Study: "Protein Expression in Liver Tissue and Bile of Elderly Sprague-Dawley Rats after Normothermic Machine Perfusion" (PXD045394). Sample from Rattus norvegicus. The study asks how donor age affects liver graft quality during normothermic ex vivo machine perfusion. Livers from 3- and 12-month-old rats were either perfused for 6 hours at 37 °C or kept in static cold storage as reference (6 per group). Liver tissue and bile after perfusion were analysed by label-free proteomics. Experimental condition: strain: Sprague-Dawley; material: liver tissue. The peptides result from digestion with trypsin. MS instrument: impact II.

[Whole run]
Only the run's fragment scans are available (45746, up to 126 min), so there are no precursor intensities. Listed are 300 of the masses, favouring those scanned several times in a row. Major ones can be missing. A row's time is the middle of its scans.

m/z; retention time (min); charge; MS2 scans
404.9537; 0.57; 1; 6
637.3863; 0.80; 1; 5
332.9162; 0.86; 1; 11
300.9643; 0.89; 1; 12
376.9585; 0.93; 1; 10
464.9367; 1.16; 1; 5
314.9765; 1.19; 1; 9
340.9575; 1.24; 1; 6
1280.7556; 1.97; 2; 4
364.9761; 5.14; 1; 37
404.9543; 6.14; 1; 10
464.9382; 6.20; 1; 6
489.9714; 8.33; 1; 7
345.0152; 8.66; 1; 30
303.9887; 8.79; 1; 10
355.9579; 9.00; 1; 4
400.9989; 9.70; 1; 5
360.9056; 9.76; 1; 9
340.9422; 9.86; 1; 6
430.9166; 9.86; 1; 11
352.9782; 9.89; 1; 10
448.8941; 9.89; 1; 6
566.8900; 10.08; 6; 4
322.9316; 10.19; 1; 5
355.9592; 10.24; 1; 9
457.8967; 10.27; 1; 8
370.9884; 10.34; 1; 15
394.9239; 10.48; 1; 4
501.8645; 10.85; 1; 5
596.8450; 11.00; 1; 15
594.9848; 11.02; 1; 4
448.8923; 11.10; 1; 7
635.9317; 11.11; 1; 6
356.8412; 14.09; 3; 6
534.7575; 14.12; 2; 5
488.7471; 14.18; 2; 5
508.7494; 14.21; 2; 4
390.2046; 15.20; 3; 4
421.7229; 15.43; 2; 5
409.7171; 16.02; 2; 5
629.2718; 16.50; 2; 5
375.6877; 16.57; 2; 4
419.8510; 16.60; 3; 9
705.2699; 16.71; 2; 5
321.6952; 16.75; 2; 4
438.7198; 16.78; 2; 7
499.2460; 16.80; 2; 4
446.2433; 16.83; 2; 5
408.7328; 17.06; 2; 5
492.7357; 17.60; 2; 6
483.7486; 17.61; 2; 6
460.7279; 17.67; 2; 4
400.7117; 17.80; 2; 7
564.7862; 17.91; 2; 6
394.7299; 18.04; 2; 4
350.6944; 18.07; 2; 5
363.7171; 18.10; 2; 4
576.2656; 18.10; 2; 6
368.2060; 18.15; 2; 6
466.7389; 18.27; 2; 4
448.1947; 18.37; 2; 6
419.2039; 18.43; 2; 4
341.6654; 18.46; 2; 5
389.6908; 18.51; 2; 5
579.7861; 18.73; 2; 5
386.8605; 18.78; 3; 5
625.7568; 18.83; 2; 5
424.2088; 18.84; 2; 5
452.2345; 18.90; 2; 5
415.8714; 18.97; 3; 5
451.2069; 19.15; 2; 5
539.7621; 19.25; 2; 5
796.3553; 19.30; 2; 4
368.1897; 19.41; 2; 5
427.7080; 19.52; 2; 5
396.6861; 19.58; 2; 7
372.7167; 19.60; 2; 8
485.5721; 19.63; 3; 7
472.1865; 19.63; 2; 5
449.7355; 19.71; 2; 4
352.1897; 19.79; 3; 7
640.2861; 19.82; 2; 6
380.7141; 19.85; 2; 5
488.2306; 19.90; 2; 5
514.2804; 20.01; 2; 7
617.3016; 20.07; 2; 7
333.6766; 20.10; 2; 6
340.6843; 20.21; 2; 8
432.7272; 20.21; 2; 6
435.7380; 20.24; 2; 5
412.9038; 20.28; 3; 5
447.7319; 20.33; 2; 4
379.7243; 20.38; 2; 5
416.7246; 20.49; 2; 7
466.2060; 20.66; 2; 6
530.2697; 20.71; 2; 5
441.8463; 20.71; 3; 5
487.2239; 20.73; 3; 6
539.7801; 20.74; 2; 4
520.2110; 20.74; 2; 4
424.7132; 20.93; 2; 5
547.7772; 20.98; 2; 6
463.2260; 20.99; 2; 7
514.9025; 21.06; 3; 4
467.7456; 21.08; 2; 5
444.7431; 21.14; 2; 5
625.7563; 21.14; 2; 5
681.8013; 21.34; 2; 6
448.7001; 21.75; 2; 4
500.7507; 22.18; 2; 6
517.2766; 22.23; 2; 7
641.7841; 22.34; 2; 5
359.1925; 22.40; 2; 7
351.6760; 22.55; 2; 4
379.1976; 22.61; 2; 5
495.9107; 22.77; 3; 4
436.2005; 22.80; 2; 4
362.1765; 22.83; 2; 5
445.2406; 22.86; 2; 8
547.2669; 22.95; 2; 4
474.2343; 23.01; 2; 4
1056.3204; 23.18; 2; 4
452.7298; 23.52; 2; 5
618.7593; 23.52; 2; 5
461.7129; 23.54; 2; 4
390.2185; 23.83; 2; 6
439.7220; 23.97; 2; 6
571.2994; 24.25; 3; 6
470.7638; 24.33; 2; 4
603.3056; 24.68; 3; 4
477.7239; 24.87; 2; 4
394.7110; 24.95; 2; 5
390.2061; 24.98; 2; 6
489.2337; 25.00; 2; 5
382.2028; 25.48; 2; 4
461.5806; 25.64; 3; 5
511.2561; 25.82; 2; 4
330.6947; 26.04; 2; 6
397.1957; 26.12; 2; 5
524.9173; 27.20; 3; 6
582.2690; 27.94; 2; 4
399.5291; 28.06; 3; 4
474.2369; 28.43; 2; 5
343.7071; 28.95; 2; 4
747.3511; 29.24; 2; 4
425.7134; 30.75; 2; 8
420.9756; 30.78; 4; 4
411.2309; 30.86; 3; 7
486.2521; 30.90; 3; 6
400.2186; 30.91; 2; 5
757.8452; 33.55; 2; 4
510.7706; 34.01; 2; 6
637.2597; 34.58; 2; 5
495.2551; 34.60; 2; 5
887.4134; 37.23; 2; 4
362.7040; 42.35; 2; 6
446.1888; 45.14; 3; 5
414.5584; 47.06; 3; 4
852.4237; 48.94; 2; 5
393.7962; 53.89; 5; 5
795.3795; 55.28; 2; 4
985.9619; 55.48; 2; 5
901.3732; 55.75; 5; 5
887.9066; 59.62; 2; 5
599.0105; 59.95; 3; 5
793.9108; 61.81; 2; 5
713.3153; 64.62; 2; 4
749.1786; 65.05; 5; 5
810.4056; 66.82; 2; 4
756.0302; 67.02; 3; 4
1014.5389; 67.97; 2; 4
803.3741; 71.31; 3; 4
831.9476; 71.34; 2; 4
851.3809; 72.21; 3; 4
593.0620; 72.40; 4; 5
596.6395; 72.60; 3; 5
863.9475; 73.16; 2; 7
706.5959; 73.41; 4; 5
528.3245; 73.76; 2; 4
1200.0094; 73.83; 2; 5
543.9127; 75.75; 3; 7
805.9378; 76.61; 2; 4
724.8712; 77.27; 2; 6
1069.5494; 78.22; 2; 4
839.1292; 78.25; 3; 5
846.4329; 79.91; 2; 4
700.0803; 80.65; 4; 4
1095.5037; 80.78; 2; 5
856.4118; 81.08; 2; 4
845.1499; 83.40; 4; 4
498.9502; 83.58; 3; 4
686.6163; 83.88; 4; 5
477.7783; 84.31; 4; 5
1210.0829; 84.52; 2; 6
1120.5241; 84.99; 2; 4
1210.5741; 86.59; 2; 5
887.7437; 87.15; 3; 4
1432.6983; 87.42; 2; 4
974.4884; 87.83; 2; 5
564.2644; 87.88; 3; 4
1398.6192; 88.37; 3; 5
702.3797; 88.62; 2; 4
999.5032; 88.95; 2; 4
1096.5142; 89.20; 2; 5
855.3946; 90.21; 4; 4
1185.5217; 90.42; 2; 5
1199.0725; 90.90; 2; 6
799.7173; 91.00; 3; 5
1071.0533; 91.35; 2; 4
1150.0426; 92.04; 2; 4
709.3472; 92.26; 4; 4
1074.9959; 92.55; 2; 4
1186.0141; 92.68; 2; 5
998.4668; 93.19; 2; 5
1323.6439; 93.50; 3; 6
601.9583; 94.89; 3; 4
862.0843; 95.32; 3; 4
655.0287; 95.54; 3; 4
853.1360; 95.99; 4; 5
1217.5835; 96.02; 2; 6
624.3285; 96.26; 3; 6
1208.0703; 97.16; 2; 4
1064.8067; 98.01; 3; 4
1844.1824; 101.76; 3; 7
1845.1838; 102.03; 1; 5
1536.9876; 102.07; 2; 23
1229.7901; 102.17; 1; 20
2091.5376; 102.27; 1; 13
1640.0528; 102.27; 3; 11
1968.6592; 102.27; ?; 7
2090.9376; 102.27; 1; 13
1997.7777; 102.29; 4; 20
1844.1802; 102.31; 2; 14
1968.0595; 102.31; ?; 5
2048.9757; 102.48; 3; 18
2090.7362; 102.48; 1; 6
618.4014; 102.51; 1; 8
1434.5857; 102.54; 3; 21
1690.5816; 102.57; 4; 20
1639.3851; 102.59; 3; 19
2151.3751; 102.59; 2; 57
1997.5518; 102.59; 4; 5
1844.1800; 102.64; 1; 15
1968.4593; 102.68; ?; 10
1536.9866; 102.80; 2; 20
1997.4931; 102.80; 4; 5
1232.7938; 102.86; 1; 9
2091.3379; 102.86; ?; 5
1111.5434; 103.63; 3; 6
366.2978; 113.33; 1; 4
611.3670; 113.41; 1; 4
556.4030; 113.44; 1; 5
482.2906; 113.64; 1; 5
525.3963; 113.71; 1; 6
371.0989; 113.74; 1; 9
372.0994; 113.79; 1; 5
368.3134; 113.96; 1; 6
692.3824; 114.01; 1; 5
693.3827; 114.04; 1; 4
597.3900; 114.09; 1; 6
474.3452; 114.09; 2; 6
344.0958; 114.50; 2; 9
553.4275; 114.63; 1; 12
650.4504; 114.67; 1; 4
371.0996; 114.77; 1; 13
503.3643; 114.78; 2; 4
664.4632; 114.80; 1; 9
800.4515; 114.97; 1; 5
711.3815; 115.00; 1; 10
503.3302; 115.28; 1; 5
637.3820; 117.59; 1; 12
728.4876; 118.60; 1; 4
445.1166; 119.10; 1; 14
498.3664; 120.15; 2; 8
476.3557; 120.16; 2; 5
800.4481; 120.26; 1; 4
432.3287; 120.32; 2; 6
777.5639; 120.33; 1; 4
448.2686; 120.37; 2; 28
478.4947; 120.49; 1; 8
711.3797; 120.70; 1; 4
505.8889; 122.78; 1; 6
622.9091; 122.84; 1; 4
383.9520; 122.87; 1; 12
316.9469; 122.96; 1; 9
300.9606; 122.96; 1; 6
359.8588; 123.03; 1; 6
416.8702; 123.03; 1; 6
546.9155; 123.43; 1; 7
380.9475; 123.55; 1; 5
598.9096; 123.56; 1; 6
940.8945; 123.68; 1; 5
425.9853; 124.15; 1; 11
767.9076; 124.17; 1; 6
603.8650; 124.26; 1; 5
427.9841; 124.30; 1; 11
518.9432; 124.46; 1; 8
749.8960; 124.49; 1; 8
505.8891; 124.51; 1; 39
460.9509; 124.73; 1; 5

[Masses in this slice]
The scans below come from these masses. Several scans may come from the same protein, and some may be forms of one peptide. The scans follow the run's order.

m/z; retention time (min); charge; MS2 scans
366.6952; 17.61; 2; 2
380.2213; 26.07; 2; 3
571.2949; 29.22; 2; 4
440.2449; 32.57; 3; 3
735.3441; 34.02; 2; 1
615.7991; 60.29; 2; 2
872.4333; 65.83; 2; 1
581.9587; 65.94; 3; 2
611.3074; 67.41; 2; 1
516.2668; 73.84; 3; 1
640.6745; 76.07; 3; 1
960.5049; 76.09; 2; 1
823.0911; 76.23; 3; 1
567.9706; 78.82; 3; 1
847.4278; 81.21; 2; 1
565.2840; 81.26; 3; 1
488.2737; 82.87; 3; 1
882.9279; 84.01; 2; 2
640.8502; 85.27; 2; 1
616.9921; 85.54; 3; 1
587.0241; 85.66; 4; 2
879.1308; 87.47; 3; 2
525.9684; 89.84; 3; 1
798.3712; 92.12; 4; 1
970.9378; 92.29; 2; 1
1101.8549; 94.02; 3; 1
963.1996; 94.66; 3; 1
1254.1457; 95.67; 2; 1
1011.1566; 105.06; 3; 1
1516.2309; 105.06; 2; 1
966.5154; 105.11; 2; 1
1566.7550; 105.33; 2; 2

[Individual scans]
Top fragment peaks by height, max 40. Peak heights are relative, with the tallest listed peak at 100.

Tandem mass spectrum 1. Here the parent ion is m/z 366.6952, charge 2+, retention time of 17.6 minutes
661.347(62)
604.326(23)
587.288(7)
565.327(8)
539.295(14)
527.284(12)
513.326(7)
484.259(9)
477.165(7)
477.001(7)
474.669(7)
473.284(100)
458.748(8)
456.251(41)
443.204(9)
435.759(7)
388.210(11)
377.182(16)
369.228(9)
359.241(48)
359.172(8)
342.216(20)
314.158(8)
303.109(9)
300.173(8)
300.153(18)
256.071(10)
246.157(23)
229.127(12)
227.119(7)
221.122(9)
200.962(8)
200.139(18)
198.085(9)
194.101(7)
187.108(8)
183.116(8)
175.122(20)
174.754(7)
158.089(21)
Matched peaks:
175.122 → y1 +R
246.157 → y2 +A
359.241 → y3 +I
473.284 → y4 +N
604.326 → y5 +M
661.347 → y6 +G
229.127 → y2-NH3
342.216 → y3-NH3
Likeliest peptide: AGMNIAR (99%)

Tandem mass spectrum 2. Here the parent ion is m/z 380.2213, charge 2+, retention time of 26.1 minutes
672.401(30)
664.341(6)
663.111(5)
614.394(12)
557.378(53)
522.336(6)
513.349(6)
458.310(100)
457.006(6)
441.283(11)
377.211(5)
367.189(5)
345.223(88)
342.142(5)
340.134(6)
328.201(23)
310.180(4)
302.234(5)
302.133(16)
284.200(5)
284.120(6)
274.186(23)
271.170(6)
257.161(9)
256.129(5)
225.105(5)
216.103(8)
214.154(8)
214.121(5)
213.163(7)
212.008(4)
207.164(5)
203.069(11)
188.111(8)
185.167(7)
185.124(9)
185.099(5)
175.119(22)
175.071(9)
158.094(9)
Matched peaks:
175.119 → y1 +R
274.186 → y2 +V
345.223 → y3 +A
458.310 → y4 +L
557.378 → y5 +V
672.401 → y6 +D
203.069 → b2 +SD
302.133 → b3 +V
158.094 → y1-NH3
257.161 → y2-NH3
328.201 → y3-NH3
441.283 → y4-NH3
284.120 → b3-H2O
175.071 → a2
Likeliest peptide: SDVLAVR (99%)

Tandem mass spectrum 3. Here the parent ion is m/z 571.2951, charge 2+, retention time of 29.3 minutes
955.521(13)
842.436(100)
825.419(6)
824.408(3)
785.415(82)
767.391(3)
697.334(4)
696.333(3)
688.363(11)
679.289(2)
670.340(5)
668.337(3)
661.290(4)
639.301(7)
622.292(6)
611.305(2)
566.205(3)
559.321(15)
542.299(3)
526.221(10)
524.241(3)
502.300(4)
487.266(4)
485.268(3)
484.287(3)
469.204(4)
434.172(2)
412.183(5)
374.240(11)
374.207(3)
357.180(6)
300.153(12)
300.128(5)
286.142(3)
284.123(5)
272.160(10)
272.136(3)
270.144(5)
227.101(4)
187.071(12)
Matched peaks:
374.240 → y3 +NIK
502.300 → y4 +Q
559.321 → y5 +G
688.363 → y6 +E
785.415 → y7 +P
842.436 → y8 +G
955.521 → y9 +L
187.071 → b2 +DA
300.153 → b3 +L
357.180 → b4 +G
484.287 → y4-H2O
485.268 → y4-NH3
542.299 → y5-NH3
825.419 → y8-NH3
272.160 → a3
227.101 → int. PE
284.123 → int. GPE
300.128 → int. GQN
412.183 → int. PEGQ
Likeliest peptide: DALGPEGQNIK (99%)

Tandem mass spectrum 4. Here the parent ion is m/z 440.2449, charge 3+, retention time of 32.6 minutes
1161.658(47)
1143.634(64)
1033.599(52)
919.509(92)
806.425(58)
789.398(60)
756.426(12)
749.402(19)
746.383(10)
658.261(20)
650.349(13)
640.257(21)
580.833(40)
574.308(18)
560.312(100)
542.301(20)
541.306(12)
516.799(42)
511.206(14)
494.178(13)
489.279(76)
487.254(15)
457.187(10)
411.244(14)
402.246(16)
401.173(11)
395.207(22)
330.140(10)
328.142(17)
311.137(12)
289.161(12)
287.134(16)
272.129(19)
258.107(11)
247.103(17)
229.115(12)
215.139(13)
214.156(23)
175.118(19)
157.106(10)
Matched peaks:
175.118 → y1 +R
806.425 → y6
919.509 → y7 +L
516.799 → y8(2+) +L
580.833 → y9(2+) +Q
287.134 → b3 +SAQ
411.244 → y3-NH3
574.308 → y4-NH3
789.398 → y6-NH3
395.207 → y6-NH3(2+)
1143.634 → y9-NH3
Likeliest peptide: SAQLLSQYRPR (99%)

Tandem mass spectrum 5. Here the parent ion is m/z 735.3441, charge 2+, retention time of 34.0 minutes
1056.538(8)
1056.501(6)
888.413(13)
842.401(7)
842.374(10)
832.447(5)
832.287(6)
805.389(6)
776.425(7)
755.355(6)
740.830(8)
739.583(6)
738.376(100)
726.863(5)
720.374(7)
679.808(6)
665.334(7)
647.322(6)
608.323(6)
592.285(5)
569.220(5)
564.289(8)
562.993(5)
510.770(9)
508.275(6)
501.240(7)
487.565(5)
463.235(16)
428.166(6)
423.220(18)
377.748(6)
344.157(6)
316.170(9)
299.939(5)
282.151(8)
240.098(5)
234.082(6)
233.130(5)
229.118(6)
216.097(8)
Matched peaks:
755.355 → y6
842.401 → y7 +S
1056.501 → y9 +VD
229.118 → b2 +EV
608.323 → y5-H2O
Likeliest peptide: EVNAVDSEHEKNV (75%); something else (25%)

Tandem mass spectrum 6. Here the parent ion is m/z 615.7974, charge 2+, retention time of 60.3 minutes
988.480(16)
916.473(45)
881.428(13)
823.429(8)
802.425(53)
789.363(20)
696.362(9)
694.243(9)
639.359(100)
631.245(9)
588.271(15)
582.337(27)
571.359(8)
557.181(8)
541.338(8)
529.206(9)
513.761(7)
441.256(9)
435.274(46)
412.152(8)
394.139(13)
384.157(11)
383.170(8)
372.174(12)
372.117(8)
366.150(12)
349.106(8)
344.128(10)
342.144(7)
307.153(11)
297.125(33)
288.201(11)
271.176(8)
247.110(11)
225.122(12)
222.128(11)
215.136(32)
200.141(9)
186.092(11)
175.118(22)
Matched peaks:
175.118 → y1 +R
288.201 → y2 +L
435.274 → y3 +F
582.337 → y4 +F
639.359 → y5 +G
802.425 → y6 +Y
916.473 → y7 +N
271.176 → y2-NH3
412.152 → b4-NH3
631.245 → b6-H2O
Likeliest peptide: EGQNYGFFLR (99%)

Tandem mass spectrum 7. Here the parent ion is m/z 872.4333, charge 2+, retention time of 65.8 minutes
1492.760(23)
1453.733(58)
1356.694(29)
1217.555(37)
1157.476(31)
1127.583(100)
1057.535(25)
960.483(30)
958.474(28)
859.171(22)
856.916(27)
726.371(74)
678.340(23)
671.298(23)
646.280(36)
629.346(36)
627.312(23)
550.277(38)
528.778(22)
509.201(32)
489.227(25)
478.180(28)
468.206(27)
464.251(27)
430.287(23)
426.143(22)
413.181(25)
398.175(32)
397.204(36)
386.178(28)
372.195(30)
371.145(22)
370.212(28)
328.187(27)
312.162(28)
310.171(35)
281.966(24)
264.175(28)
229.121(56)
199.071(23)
Matched peaks:
528.778 → y9(2+)
1127.583 → y10 +A
678.340 → y12(2+) +VE
Likeliest peptide: GSFPVEAVMMQHAIAR (60%); something else (40%)

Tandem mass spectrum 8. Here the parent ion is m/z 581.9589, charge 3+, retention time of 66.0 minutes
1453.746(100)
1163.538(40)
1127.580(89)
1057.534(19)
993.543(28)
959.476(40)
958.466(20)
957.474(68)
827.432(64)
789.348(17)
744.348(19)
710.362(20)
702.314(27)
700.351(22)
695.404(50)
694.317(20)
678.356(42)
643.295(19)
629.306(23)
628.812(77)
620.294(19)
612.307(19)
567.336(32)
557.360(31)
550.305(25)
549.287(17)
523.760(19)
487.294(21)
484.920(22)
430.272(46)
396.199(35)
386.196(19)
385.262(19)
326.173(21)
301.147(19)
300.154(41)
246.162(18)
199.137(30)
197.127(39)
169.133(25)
Matched peaks:
430.272 → y4
567.336 → y5 +H
695.404 → y6 +Q
957.474 → y8 +MM
1127.580 → y10 +AV
628.812 → y11(2+) +E
678.356 → y12(2+) +V
484.920 → y13(3+) +P
550.305 → y5-NH3
620.294 → y11-NH3(2+)
300.154 → int. VEA
326.173 → int. PVE
Likeliest peptide: GSFPVEAVMMQHAIAR (90%)

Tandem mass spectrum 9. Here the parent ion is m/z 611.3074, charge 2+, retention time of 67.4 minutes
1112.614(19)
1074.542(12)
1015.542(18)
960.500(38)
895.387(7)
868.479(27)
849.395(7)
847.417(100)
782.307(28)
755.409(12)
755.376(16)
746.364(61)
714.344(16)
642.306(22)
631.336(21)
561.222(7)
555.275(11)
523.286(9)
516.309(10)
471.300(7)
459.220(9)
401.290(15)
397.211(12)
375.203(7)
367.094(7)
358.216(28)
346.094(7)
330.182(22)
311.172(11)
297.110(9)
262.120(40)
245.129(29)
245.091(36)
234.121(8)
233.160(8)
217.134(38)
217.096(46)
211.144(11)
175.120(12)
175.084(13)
Matched peaks:
175.120 → y1 +R
401.290 → y3 +LL
516.309 → y4 +D
631.336 → y5 +D
746.364 → y6 +D
847.417 → y7 +T
960.500 → y8 +L
1074.542 → y9 +N
262.120 → b2 +FN
375.203 → b3 +L
245.091 → b2-NH3
459.220 → b4-NH3
234.121 → a2
Likeliest peptide: FNLTDDDLLR (99%)

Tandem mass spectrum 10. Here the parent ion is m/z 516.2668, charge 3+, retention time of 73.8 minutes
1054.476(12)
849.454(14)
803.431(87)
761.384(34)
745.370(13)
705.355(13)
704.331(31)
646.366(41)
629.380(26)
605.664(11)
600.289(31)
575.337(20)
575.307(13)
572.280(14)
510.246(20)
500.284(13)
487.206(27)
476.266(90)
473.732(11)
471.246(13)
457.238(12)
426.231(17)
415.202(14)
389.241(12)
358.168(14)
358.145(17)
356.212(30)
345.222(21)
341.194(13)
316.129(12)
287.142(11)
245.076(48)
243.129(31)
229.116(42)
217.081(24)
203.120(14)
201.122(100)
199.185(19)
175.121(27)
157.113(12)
Matched peaks:
175.121 → y1 +R
345.222 → y3 +VA
476.266 → y4 +M
646.366 → y6 +GI
761.384 → y7 +D
245.076 → b2 +DE
358.168 → b3 +I
471.246 → b4 +L
600.289 → b5 +E
217.081 → a2
Likeliest peptide: DEILEVSDGIMVAR (90%)

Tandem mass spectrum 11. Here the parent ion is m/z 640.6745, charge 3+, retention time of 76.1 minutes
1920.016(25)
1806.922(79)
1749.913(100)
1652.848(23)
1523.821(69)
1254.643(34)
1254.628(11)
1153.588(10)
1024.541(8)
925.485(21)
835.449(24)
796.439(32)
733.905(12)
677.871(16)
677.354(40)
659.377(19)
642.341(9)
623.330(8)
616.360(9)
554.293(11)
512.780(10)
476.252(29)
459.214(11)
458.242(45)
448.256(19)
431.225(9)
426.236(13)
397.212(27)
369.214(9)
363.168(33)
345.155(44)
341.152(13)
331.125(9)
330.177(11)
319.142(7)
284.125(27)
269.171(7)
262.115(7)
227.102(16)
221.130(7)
Matched peaks:
659.377 → y7
796.439 → y8 +H
925.485 → y9 +E
1024.541 → y10 +V
512.780 → y10(2+)
1153.588 → y11 +E
1254.643 → y12 +T
677.354 → y13(2+) +V
733.905 → y14(2+) +L
1523.821 → y15 +G
1652.848 → y16 +E
1749.913 → y17 +P
1806.922 → y18 +G
397.212 → b4
369.214 → a4
1920.016 → precursor
227.102 → int. PE
284.125 → int. GPE
Likeliest peptide: IGPEGLVTEVEHGGILGSR (99%)

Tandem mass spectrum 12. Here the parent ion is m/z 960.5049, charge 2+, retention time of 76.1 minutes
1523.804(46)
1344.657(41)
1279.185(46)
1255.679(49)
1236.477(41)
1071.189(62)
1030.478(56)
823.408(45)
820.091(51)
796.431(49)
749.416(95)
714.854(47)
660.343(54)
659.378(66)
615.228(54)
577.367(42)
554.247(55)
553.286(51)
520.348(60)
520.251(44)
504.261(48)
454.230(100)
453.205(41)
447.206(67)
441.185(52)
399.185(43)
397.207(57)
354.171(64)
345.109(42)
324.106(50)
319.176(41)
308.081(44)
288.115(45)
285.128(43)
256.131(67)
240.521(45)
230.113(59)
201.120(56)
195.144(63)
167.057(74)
Same neutral mass as scan 11, at another charge and at about the same time. The peaks in common include that scan's b4, y7, y8 and y15.
Matched peaks:
319.176 → y3 +GSR
659.378 → y7
796.431 → y8 +H
1523.804 → y15
397.207 → b4
454.230 → b5 +G
504.261 → y10-NH3(2+)
749.416 → b8-H2O
Likeliest peptide: IGPEGLVTEVEHGGILGSR (90%)

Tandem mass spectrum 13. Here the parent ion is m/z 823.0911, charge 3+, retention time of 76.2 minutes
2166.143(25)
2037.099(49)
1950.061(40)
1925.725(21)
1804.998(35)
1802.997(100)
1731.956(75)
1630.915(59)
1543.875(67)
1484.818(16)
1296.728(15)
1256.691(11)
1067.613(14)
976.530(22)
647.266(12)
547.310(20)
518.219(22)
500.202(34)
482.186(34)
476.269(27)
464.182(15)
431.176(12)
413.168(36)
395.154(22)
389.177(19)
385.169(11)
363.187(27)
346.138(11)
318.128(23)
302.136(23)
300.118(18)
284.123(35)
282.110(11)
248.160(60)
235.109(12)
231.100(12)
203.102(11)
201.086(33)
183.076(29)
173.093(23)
Matched peaks:
248.160 → y2 +TK
363.187 → y3 +D
476.269 → y4 +L
547.310 → y5 +A
1543.875 → y14
1630.915 → y15 +S
1731.956 → y16 +T
1802.997 → y17 +A
1950.061 → y18 +F
2037.099 → y19 +S
2166.143 → y20 +E
201.086 → b2 +EA
302.136 → b3 +T
431.176 → b4 +E
183.076 → b2-H2O
284.123 → b3-H2O
413.168 → b4-H2O
500.202 → b5-H2O
647.266 → b6-H2O
173.093 → a2
235.109 → int. SF
300.118 → int. TES-H2O
318.128 → int. TES
Likeliest peptide: EATESFATSPLSYRPVAIALDTK (99%)

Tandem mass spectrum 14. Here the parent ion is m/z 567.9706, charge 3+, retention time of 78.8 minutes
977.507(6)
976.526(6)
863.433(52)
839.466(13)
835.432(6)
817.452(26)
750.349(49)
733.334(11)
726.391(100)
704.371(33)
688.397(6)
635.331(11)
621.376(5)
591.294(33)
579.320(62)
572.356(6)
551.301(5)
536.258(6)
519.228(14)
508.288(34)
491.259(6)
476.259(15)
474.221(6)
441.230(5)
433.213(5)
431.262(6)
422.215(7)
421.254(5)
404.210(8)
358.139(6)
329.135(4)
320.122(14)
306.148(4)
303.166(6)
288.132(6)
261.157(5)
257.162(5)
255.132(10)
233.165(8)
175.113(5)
Matched peaks:
421.254 → y3 +FVR
508.288 → y4 +S
579.320 → y5 +A
726.391 → y6 +F
839.466 → y7 +I
422.215 → b4
536.258 → b5 +N
635.331 → b6 +V
750.349 → b7 +D
863.433 → b8 +I
976.526 → b9 +I
491.259 → y4-NH3
404.210 → b4-H2O
519.228 → b5-NH3
733.334 → b7-NH3
257.162 → a3
233.165 → int. IF-CO
261.157 → int. IF
Likeliest peptide: GVQHNVDIIFASFVR (99%)

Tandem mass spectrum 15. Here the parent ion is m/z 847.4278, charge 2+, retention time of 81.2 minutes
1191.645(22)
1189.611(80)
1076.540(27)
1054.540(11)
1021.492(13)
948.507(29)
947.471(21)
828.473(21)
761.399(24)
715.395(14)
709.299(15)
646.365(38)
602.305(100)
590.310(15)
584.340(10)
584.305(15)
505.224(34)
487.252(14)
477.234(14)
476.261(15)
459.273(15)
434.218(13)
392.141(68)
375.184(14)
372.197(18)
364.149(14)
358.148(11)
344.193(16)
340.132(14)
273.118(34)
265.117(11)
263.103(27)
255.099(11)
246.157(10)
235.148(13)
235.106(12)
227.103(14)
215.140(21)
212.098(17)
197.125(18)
Compared with scan 10, the neutral mass is about 147.06 Da heavier. Shared peaks include scan 10's y4, y6 and y7. Shifted by that mass: that scan's b2 to 392.141 (b3 here), b3 to 505.224 (b4 here).
Matched peaks:
246.157 → y2 +AR
476.261 → y4 +MV
646.365 → y6 +GI
761.399 → y7 +D
1076.540 → y10 +EVS
1189.611 → y11 +L
263.103 → b2 +FD
392.141 → b3 +E
505.224 → b4 +I
372.197 → y7-H2O(2+)
235.106 → a2
364.149 → a3
477.234 → a4
Likeliest peptide: FDEILEVSDGIMVAR (99%)

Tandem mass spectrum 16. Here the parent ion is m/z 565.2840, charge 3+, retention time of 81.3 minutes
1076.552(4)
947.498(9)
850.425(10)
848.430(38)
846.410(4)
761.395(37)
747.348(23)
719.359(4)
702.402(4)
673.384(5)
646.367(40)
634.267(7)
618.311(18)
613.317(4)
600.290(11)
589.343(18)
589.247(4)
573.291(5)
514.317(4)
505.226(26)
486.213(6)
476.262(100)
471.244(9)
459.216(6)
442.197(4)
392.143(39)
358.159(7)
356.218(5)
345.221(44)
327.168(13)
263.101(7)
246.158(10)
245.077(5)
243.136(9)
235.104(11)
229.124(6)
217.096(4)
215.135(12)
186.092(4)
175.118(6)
Same neutral mass as scan 15, at another charge and at about the same time. Recurring here: scan 15's b2, b3, b4, y2, y4, y6, y7 and y10.
Matched peaks:
175.118 → y1 +R
246.158 → y2 +A
345.221 → y3 +V
476.262 → y4 +M
589.343 → y5 +I
646.367 → y6 +G
761.395 → y7 +D
848.430 → y8 +S
947.498 → y9 +V
1076.552 → y10 +E
263.101 → b2 +FD
392.143 → b3 +E
505.226 → b4 +I
618.311 → b5 +L
747.348 → b6 +E
846.410 → b7 +V
235.104 → a2
719.359 → a6
245.077 → int. DE
356.218 → int. EIL
358.159 → int. DEI
471.244 → int. DEIL
Likeliest peptide: FDEILEVSDGIMVAR (99%)

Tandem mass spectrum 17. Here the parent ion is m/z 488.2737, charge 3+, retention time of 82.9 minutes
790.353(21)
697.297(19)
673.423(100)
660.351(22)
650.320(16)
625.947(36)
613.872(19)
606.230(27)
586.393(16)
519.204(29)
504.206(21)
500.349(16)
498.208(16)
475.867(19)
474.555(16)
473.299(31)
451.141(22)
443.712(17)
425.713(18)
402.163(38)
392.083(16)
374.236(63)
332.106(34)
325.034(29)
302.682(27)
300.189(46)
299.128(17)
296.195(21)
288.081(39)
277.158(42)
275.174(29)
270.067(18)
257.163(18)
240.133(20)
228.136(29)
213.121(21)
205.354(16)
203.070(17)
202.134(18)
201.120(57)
Matched peaks:
275.174 → y2 +QK
374.236 → y3 +V
586.393 → y5 +LV
673.423 → y6 +S
277.158 → b2 +YI
257.163 → y2-H2O
288.081 → int. DDG
Likeliest peptide: YIDDGLISLVVQK (75%); something else (25%)

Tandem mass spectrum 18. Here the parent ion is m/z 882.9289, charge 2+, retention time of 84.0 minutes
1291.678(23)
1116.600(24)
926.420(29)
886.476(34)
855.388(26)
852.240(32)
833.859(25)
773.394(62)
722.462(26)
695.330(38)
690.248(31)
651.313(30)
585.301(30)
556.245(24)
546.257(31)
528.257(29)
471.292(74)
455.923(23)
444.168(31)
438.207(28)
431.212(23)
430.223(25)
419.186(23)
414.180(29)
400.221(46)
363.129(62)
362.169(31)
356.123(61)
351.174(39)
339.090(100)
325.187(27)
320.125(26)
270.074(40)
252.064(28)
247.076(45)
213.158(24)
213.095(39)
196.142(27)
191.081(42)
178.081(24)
Matched peaks:
471.292 → y4
773.394 → y7 +MGN
886.476 → y8 +I
191.081 → b1 +(+43.01)-F
363.129 → b3 +GD
Likeliest peptide: (+43.01)-FGDLSSASAIMGNPQVK (40%); something else (60%)

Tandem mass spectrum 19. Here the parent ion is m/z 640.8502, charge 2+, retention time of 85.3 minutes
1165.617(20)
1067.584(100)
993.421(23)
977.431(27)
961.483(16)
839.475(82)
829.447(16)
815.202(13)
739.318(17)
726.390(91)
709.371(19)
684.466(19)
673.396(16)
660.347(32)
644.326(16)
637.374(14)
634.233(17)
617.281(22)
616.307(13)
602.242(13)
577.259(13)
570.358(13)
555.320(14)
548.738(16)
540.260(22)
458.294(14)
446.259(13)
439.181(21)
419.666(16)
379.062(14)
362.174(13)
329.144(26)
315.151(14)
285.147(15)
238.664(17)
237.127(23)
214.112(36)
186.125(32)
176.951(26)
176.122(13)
Compared with scan 14, this peptide measures about 421.20 Da lighter. Recurring here: scan 14's y6 and y7. Moved by the same mass: scan 14's b7 to 329.144 (b3 here).
Matched peaks:
726.390 → y6
839.475 → y7 +I
1067.584 → y9 +DI
329.144 → b3 +NVD
709.371 → y6-NH3
186.125 → a2
Likeliest peptide: NVDIIFASFVR (80%); something else (20%)

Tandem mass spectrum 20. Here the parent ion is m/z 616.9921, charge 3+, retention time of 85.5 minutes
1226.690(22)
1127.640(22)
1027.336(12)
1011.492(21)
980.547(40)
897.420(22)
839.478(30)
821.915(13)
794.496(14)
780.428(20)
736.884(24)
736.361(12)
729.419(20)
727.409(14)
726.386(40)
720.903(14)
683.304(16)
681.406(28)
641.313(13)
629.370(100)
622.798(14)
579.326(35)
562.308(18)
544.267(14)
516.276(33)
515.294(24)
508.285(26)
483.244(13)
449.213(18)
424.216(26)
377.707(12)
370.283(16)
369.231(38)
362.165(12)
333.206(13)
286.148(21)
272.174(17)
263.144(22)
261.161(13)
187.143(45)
Compared with scan 14, this peptide measures about 147.06 Da heavier. Shared peaks include scan 14's y4, y5, y6 and y7. Shifted by that mass: that scan's b7 to 897.420 (b8 here).
Matched peaks:
508.285 → y4
579.326 → y5 +A
726.386 → y6 +F
839.478 → y7 +I
897.420 → b8
449.213 → b8(2+)
562.308 → b10(2+) +II
Likeliest peptide: FGVQHNVDIIFASFVR (90%)

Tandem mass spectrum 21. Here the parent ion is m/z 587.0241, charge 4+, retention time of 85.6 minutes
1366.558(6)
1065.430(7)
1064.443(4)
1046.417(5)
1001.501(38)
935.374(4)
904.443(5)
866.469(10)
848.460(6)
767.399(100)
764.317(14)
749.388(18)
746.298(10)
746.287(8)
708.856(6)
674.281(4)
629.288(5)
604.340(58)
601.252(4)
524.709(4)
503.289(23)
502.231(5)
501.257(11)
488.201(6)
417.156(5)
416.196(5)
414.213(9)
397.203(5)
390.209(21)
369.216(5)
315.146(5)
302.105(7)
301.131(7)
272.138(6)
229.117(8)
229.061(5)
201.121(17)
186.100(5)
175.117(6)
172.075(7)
Matched peaks:
175.117 → y1 +R
390.209 → y3 +TN
503.289 → y4 +L
604.340 → y5 +T
767.399 → y6 +Y
866.469 → y7 +V
764.317 → b6
1064.443 → b8 +WN
1366.558 → b11 +MGN
272.138 → y2-NH3
749.388 → y6-H2O
848.460 → y7-H2O
904.443 → y15-H2O(2+)
502.231 → b4-H2O
746.298 → b6-H2O
1046.417 → b8-H2O
301.131 → int. WN
416.196 → int. MGNI
417.156 → int. NMGN
488.201 → int. KDED
Likeliest peptide: EFKDEDWNMGNIVYTLTNR (99%)

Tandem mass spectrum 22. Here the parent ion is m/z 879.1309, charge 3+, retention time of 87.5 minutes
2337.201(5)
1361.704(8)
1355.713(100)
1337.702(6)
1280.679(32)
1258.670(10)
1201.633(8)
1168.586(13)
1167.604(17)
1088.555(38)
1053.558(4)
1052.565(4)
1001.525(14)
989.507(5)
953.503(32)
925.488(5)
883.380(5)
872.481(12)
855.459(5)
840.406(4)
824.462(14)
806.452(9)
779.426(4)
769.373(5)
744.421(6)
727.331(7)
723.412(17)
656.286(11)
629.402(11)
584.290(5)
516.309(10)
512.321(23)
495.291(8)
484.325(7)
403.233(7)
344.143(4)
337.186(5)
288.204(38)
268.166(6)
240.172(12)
Matched peaks:
288.204 → y2 +LR
403.233 → y3 +D
516.309 → y4 +L
629.402 → y5 +L
744.421 → y6 +D
872.481 → y7 +Q
1001.525 → y8 +E
1088.555 → y9 +S
1201.633 → y10 +L
1258.670 → y11 +G
1355.713 → y12 +P
512.321 → b5
723.412 → b7 +PN
824.462 → b8 +T
953.503 → b9 +E
1052.565 → b10 +V
1167.604 → b11 +D
1280.679 → b12 +L
855.459 → y7-NH3
1337.702 → y12-H2O
1053.558 → y19-H2O(2+)
268.166 → b3-NH3
495.291 → b5-NH3
806.452 → b8-H2O
484.325 → a5
344.143 → int. EVD
656.286 → int. PNTEVD
Likeliest peptide: KGVNLPNTEVDLPGLSEQDLLDLR (99%)

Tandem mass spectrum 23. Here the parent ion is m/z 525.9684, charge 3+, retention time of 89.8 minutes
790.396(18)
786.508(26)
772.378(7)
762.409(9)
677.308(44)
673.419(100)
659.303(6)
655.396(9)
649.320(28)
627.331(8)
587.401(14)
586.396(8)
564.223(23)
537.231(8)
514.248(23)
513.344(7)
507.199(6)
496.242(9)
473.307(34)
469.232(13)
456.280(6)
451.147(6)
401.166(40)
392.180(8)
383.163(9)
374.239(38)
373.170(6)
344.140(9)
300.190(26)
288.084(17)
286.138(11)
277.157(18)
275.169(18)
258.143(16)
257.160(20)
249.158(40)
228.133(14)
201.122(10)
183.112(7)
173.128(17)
Matched peaks:
275.169 → y2 +QK
374.239 → y3 +V
473.307 → y4 +V
586.396 → y5 +L
673.419 → y6 +S
786.508 → y7 +I
277.157 → b2 +IY
677.308 → b6
790.396 → b7 +L
257.160 → y2-H2O
258.143 → y2-NH3
456.280 → y4-NH3
659.303 → b6-H2O
772.378 → b7-H2O
249.158 → a2
649.320 → a6
173.128 → int. IS-CO
183.112 → int. IS-H2O
201.122 → int. IS
228.133 → int. VQ
286.138 → int. DGL
288.084 → int. DDG
300.190 → int. SLV
392.180 → int. YID
401.166 → int. IDDG
Likeliest peptide: IYIDDGLISLVVQK (99%)

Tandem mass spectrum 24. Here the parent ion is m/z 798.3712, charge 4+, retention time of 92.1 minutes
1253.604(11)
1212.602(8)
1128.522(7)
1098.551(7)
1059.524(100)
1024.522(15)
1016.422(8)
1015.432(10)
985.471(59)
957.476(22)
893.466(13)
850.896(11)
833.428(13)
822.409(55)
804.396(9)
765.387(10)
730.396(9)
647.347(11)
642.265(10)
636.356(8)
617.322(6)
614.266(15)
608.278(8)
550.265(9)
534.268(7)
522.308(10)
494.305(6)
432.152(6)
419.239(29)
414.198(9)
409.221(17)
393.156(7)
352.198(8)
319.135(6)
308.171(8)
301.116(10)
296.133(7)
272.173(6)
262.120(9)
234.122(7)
Matched peaks:
272.173 → y2 +PR
419.239 → y3 +F
534.268 → y4 +D
647.347 → y5 +L
833.428 → y6 +W
1059.524 → y8 +PE
1253.604 → y10 +GH
850.896 → y14(2+)
352.198 → b3 +ITH
409.221 → b4 +G
522.308 → b5 +L
765.387 → b8 +GGE
822.409 → b9 +G
985.471 → b10 +Y
1098.551 → b11 +L
1212.602 → b12 +N
804.396 → b9-H2O
494.305 → a5
957.476 → a10
234.122 → int. NF-CO
262.120 → int. NF
296.133 → int. THG
301.116 → int. GNE
308.171 → int. HGL
393.156 → int. NFM
432.152 → int. MGNE
Likeliest peptide: ITHGLGGEGYLNFMGNEFGHPEWLDFPR (99%)

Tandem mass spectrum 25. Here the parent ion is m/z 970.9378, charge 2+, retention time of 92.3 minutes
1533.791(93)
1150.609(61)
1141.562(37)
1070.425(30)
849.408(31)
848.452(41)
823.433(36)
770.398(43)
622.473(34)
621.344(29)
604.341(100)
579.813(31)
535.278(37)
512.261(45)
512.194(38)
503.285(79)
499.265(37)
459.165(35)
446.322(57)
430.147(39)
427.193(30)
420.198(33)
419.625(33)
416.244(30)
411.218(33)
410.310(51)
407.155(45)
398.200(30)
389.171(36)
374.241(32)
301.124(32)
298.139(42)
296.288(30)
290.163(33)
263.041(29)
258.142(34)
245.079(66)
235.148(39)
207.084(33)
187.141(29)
Matched peaks:
503.285 → y4
604.341 → y5 +T
1150.609 → y10
245.079 → b2 +DE
848.452 → y7-H2O
Likeliest peptide: DEDWNMGNIVYTLTNR (90%)

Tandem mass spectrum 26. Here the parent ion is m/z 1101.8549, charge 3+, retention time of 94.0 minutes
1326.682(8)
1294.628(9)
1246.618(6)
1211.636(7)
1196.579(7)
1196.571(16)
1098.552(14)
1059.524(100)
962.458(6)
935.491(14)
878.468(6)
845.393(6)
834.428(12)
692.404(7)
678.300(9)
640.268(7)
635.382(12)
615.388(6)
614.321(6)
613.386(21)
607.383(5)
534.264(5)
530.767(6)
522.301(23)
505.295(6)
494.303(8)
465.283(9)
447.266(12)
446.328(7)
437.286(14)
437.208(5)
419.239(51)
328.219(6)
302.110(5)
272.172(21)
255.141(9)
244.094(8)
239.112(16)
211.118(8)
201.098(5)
Against scan 24, the neutral mass is about 113.09 Da heavier. Shared peaks include scan 24's y2, y3, y4 and y8. Moved by the same mass: that scan's b3 to 465.283 (b4 here), b4 to 522.301 (b5 here), b5 to 635.382 (b6 here), b8 to 878.468 (b9 here), b9 to 935.491 (b10 here).
Matched peaks:
272.172 → y2 +PR
419.239 → y3 +F
534.264 → y4 +D
962.458 → y7 +EWL
1059.524 → y8 +P
1196.579 → y9 +H
328.219 → b3 +LIT
465.283 → b4 +H
522.301 → b5 +G
635.382 → b6 +L
692.404 → b7 +G
878.468 → b9 +GE
935.491 → b10 +G
1098.552 → b11 +Y
1211.636 → b12 +L
255.141 → y2-NH3
447.266 → b4-H2O
437.286 → a4
494.303 → a5
211.118 → int. TH-CO
239.112 → int. TH
Likeliest peptide: LITHGLGGEGYLNFMGNEFGHPEWLDFPR (99%)

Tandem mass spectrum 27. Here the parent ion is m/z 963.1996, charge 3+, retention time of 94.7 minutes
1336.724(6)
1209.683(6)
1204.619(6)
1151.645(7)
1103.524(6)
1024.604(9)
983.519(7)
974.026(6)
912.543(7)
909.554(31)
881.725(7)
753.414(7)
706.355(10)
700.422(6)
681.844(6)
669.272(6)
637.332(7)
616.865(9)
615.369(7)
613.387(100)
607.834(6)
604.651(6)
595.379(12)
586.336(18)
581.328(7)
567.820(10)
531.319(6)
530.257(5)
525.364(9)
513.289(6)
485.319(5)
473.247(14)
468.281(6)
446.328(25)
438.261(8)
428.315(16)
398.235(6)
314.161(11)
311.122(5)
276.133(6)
Matched peaks:
473.247 → y4
586.336 → y5 +L
909.554 → y8 +PLL
1151.645 → y10 +QN
1336.724 → y12 +QG
398.235 → y7-NH3(2+)
567.820 → y10-NH3(2+)
468.281 → int. IKEP
Likeliest peptide: IIKEPAPDSGLLGLFQGQNPLLLNSRP (60%); something else (40%)

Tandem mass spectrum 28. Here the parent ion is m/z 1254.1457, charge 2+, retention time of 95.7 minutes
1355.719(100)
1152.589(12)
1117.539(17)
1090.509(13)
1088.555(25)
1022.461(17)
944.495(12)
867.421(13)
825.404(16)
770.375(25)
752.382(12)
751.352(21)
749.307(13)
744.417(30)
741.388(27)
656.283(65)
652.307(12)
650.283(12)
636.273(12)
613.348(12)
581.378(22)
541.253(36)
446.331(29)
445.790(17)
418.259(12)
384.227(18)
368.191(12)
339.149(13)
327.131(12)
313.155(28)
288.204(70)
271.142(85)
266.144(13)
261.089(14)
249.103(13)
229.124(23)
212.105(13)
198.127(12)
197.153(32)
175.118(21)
Relative to scan 22, the neutral mass is about 128.09 Da lighter. The peaks in common include scan 22's y2, y6, y9 and y12. Moved by the same mass: scan 22's b5 to 384.227 (b4 here), b9 to 825.404 (b8 here), b12 to 1152.589 (b11 here).
Matched peaks:
175.118 → y1 +R
288.204 → y2 +L
744.417 → y6
1088.555 → y9 +SEQ
1355.719 → y12 +PGL
271.142 → b3 +GVN
384.227 → b4 +L
825.404 → b8
1152.589 → b11 +VDL
1022.461 → b10-NH3
656.283 → int. PNTEVD
Likeliest peptide: GVNLPNTEVDLPGLSEQDLLDLR (90%)

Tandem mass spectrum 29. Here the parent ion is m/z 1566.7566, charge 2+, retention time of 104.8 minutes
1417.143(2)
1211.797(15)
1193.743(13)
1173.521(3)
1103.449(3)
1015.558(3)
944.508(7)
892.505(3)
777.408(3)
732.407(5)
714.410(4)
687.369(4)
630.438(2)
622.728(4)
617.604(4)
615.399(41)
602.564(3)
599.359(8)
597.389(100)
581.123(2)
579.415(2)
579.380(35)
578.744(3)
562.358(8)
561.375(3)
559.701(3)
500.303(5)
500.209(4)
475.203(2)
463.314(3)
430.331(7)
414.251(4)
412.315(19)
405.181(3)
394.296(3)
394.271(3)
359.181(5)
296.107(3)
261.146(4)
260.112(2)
Matched peaks:
599.359 → y5
944.508 → y8 +PFT
1015.558 → y9 +A
732.407 → b6
714.410 → b6-H2O
Likeliest peptide: TLAFWLMDAEMYTNMSVLAPFTPVIDR (60%); something else (40%)

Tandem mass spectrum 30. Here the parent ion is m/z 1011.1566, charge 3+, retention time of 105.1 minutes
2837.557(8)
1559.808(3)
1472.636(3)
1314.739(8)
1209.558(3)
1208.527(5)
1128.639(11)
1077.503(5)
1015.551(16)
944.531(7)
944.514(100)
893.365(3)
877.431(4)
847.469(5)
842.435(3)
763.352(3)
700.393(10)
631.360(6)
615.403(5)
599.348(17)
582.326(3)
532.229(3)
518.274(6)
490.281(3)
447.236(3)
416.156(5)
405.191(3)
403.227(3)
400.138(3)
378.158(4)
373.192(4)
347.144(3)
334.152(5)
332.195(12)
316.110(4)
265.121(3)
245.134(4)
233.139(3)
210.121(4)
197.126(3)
Matched peaks:
403.227 → y3 +IDR
599.348 → y5 +PV
700.393 → y6 +T
847.469 → y7 +F
944.514 → y8 +P
1015.551 → y9 +A
1128.639 → y10 +L
1314.739 → y12 +SV
1559.808 → y14 +NM
332.195 → b3 +LAF
518.274 → b4 +W
631.360 → b5 +L
877.431 → b7 +MD
1077.503 → b9 +AE
1208.527 → b10 +M
1472.636 → b12 +YT
582.326 → y5-NH3
490.281 → a4
197.126 → int. PV
316.110 → int. DAE
334.152 → int. FW
405.191 → int. AFW
447.236 → int. FWL
Likeliest peptide: LAFWLMDAEMYTNMSVLAPFTPVIDR (99%)

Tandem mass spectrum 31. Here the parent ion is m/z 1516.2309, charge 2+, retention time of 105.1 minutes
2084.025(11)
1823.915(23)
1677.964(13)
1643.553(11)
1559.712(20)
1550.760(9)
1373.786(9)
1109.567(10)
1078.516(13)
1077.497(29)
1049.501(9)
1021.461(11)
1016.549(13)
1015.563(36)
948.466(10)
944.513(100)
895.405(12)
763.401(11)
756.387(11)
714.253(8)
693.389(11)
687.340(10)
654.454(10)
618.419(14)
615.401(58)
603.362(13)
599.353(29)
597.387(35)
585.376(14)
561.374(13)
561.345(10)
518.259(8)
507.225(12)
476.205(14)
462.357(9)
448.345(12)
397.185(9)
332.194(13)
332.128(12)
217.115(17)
The same neutral mass as scan 30, in a different charge state and at about the same time. The peaks in common include scan 30's b3, b9, y5, y8 and y9.
Matched peaks:
599.353 → y5
944.513 → y8 +PFT
1015.563 → y9 +A
1823.915 → y16
2084.025 → y18 +EM
332.194 → b3 +LAF
948.466 → b8
1077.497 → b9 +E
332.128 → int. AEM
Likeliest peptide: LAFWLMDAEMYTNMSVLAPFTPVIDR (90%)

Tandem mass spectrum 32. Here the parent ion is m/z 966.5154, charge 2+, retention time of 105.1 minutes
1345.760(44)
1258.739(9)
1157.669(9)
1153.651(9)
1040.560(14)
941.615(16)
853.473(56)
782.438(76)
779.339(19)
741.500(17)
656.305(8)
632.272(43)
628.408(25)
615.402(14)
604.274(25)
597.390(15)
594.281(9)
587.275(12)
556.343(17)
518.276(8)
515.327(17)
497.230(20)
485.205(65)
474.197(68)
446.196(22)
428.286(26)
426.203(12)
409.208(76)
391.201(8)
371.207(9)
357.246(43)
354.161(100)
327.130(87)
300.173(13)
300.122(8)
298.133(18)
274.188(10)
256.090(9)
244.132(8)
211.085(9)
Matched peaks:
274.188 → y2 +VR
515.327 → y4 +QL
628.408 → y5 +L
741.500 → y6 +I
941.615 → y8 +SL
1157.669 → y10 +SE
1258.739 → y11 +T
1345.760 → y12 +S
256.090 → b3 +(-17.03)-QSG
327.130 → b4 +A
474.197 → b5 +F
587.275 → b6 +L
656.305 → b7-H2O
Likeliest peptide: (-17.03)-QSGAFLSTSESLILQLVR (99%)

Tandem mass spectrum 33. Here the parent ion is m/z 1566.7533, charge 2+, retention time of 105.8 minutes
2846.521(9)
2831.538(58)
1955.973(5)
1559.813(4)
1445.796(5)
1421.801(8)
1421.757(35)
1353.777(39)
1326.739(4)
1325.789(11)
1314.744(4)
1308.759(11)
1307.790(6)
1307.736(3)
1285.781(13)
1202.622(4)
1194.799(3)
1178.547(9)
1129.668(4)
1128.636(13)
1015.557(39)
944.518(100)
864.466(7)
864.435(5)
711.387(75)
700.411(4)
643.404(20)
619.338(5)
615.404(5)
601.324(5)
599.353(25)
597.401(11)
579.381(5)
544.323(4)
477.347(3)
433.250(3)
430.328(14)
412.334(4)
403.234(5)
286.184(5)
Relative to scan 30, the neutral mass is about 101.04 Da heavier. The peaks in common include scan 30's y3, y5, y8, y9, y10, y12 and y14. Moved by the same mass: that scan's b3 to 433.250 (b4 here), b9 to 1178.547 (b10 here).
Matched peaks:
403.234 → y3 +IDR
599.353 → y5 +PV
700.411 → y6 +T
944.518 → y8 +PF
1015.557 → y9 +A
1128.636 → y10 +L
1314.744 → y12 +SV
1445.796 → y13 +M
1559.813 → y14 +N
433.250 → b4
1178.547 → b10
601.324 → b5-H2O
Likeliest peptide: TLAFWLMDAEMYTNMSVLAPFTPVIDR (90%)

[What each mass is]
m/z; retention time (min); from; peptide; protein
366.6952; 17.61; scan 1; AGMNIAR; Pklr
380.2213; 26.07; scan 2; SDVLAVR; Pklr
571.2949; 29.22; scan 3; DALGPEGQNIK; Pklr
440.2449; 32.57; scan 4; SAQLLSQYRPR; Pklr
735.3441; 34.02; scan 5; EVNAVDSEHEKNV (uncertain); Ide, if the peptide is right
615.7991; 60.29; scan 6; EGQNYGFFLR; Pdzk1
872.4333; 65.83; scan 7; GSFPVEAVMMQHAIAR (uncertain); Pklr, if the peptide is right
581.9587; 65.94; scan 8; GSFPVEAVMMQHAIAR; Pklr
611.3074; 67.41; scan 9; FNLTDDDLLR; Gbe1
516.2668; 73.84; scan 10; DEILEVSDGIMVAR; Pklr
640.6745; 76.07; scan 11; IGPEGLVTEVEHGGILGSR; Pklr
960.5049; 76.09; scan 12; IGPEGLVTEVEHGGILGSR; Pklr
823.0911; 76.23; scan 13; EATESFATSPLSYRPVAIALDTK; Pklr
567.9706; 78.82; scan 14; GVQHNVDIIFASFVR; Pklr
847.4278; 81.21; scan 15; FDEILEVSDGIMVAR; Pklr
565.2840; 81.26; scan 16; FDEILEVSDGIMVAR; Pklr
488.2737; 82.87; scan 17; YIDDGLISLVVQK (uncertain); Pklr, if the peptide is right
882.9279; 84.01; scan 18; (+43.01)-FGDLSSASAIMGNPQVK (only a guess); Hemoglobin subunit beta-2 (P11517) (or a close relative), if the peptide is right
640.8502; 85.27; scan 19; NVDIIFASFVR (uncertain); Pklr, if the peptide is right
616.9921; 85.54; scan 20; FGVQHNVDIIFASFVR; Pklr
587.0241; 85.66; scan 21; EFKDEDWNMGNIVYTLTNR; Gbe1
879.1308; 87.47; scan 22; KGVNLPNTEVDLPGLSEQDLLDLR; Pklr
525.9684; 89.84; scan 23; IYIDDGLISLVVQK; Pklr
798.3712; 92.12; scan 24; ITHGLGGEGYLNFMGNEFGHPEWLDFPR; Gbe1
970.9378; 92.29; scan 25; DEDWNMGNIVYTLTNR; Gbe1
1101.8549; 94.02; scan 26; LITHGLGGEGYLNFMGNEFGHPEWLDFPR; Gbe1
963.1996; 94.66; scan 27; IIKEPAPDSGLLGLFQGQNPLLLNSRP (uncertain); Isoc2a, if the peptide is right
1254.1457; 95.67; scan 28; GVNLPNTEVDLPGLSEQDLLDLR; Pklr
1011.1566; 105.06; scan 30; LAFWLMDAEMYTNMSVLAPFTPVIDR; Gbe1
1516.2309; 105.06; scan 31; LAFWLMDAEMYTNMSVLAPFTPVIDR; Gbe1
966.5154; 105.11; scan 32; (-17.03)-QSGAFLSTSESLILQLVR; Isoc2a
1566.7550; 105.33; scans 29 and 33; TLAFWLMDAEMYTNMSVLAPFTPVIDR; Gbe1

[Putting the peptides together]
- Scans 1, 2, 3, 4, 8, 10, 11, 12, 13, 14, 15, 16, 20, 22, 23 and 28: 14 peptides of Pyruvate kinase PKLR (Pklr, P12928). These scans cover residues 110-116, 136-158, 217-289, 292-309, 323-337, 411-426 and 480-490 of its 574 residues. Scans 7, 17 and 19 may belong here too.
- Scans 9, 21, 24, 25, 26, 30, 31 and 33: 7 peptides of 1,4-alpha-glucan-branching enzyme (Gbe1, A6K4X8). These scans cover residues 449-467, 489-515, 525-553 and 567-576 of its 702 residues. Scan 29 may belong here too.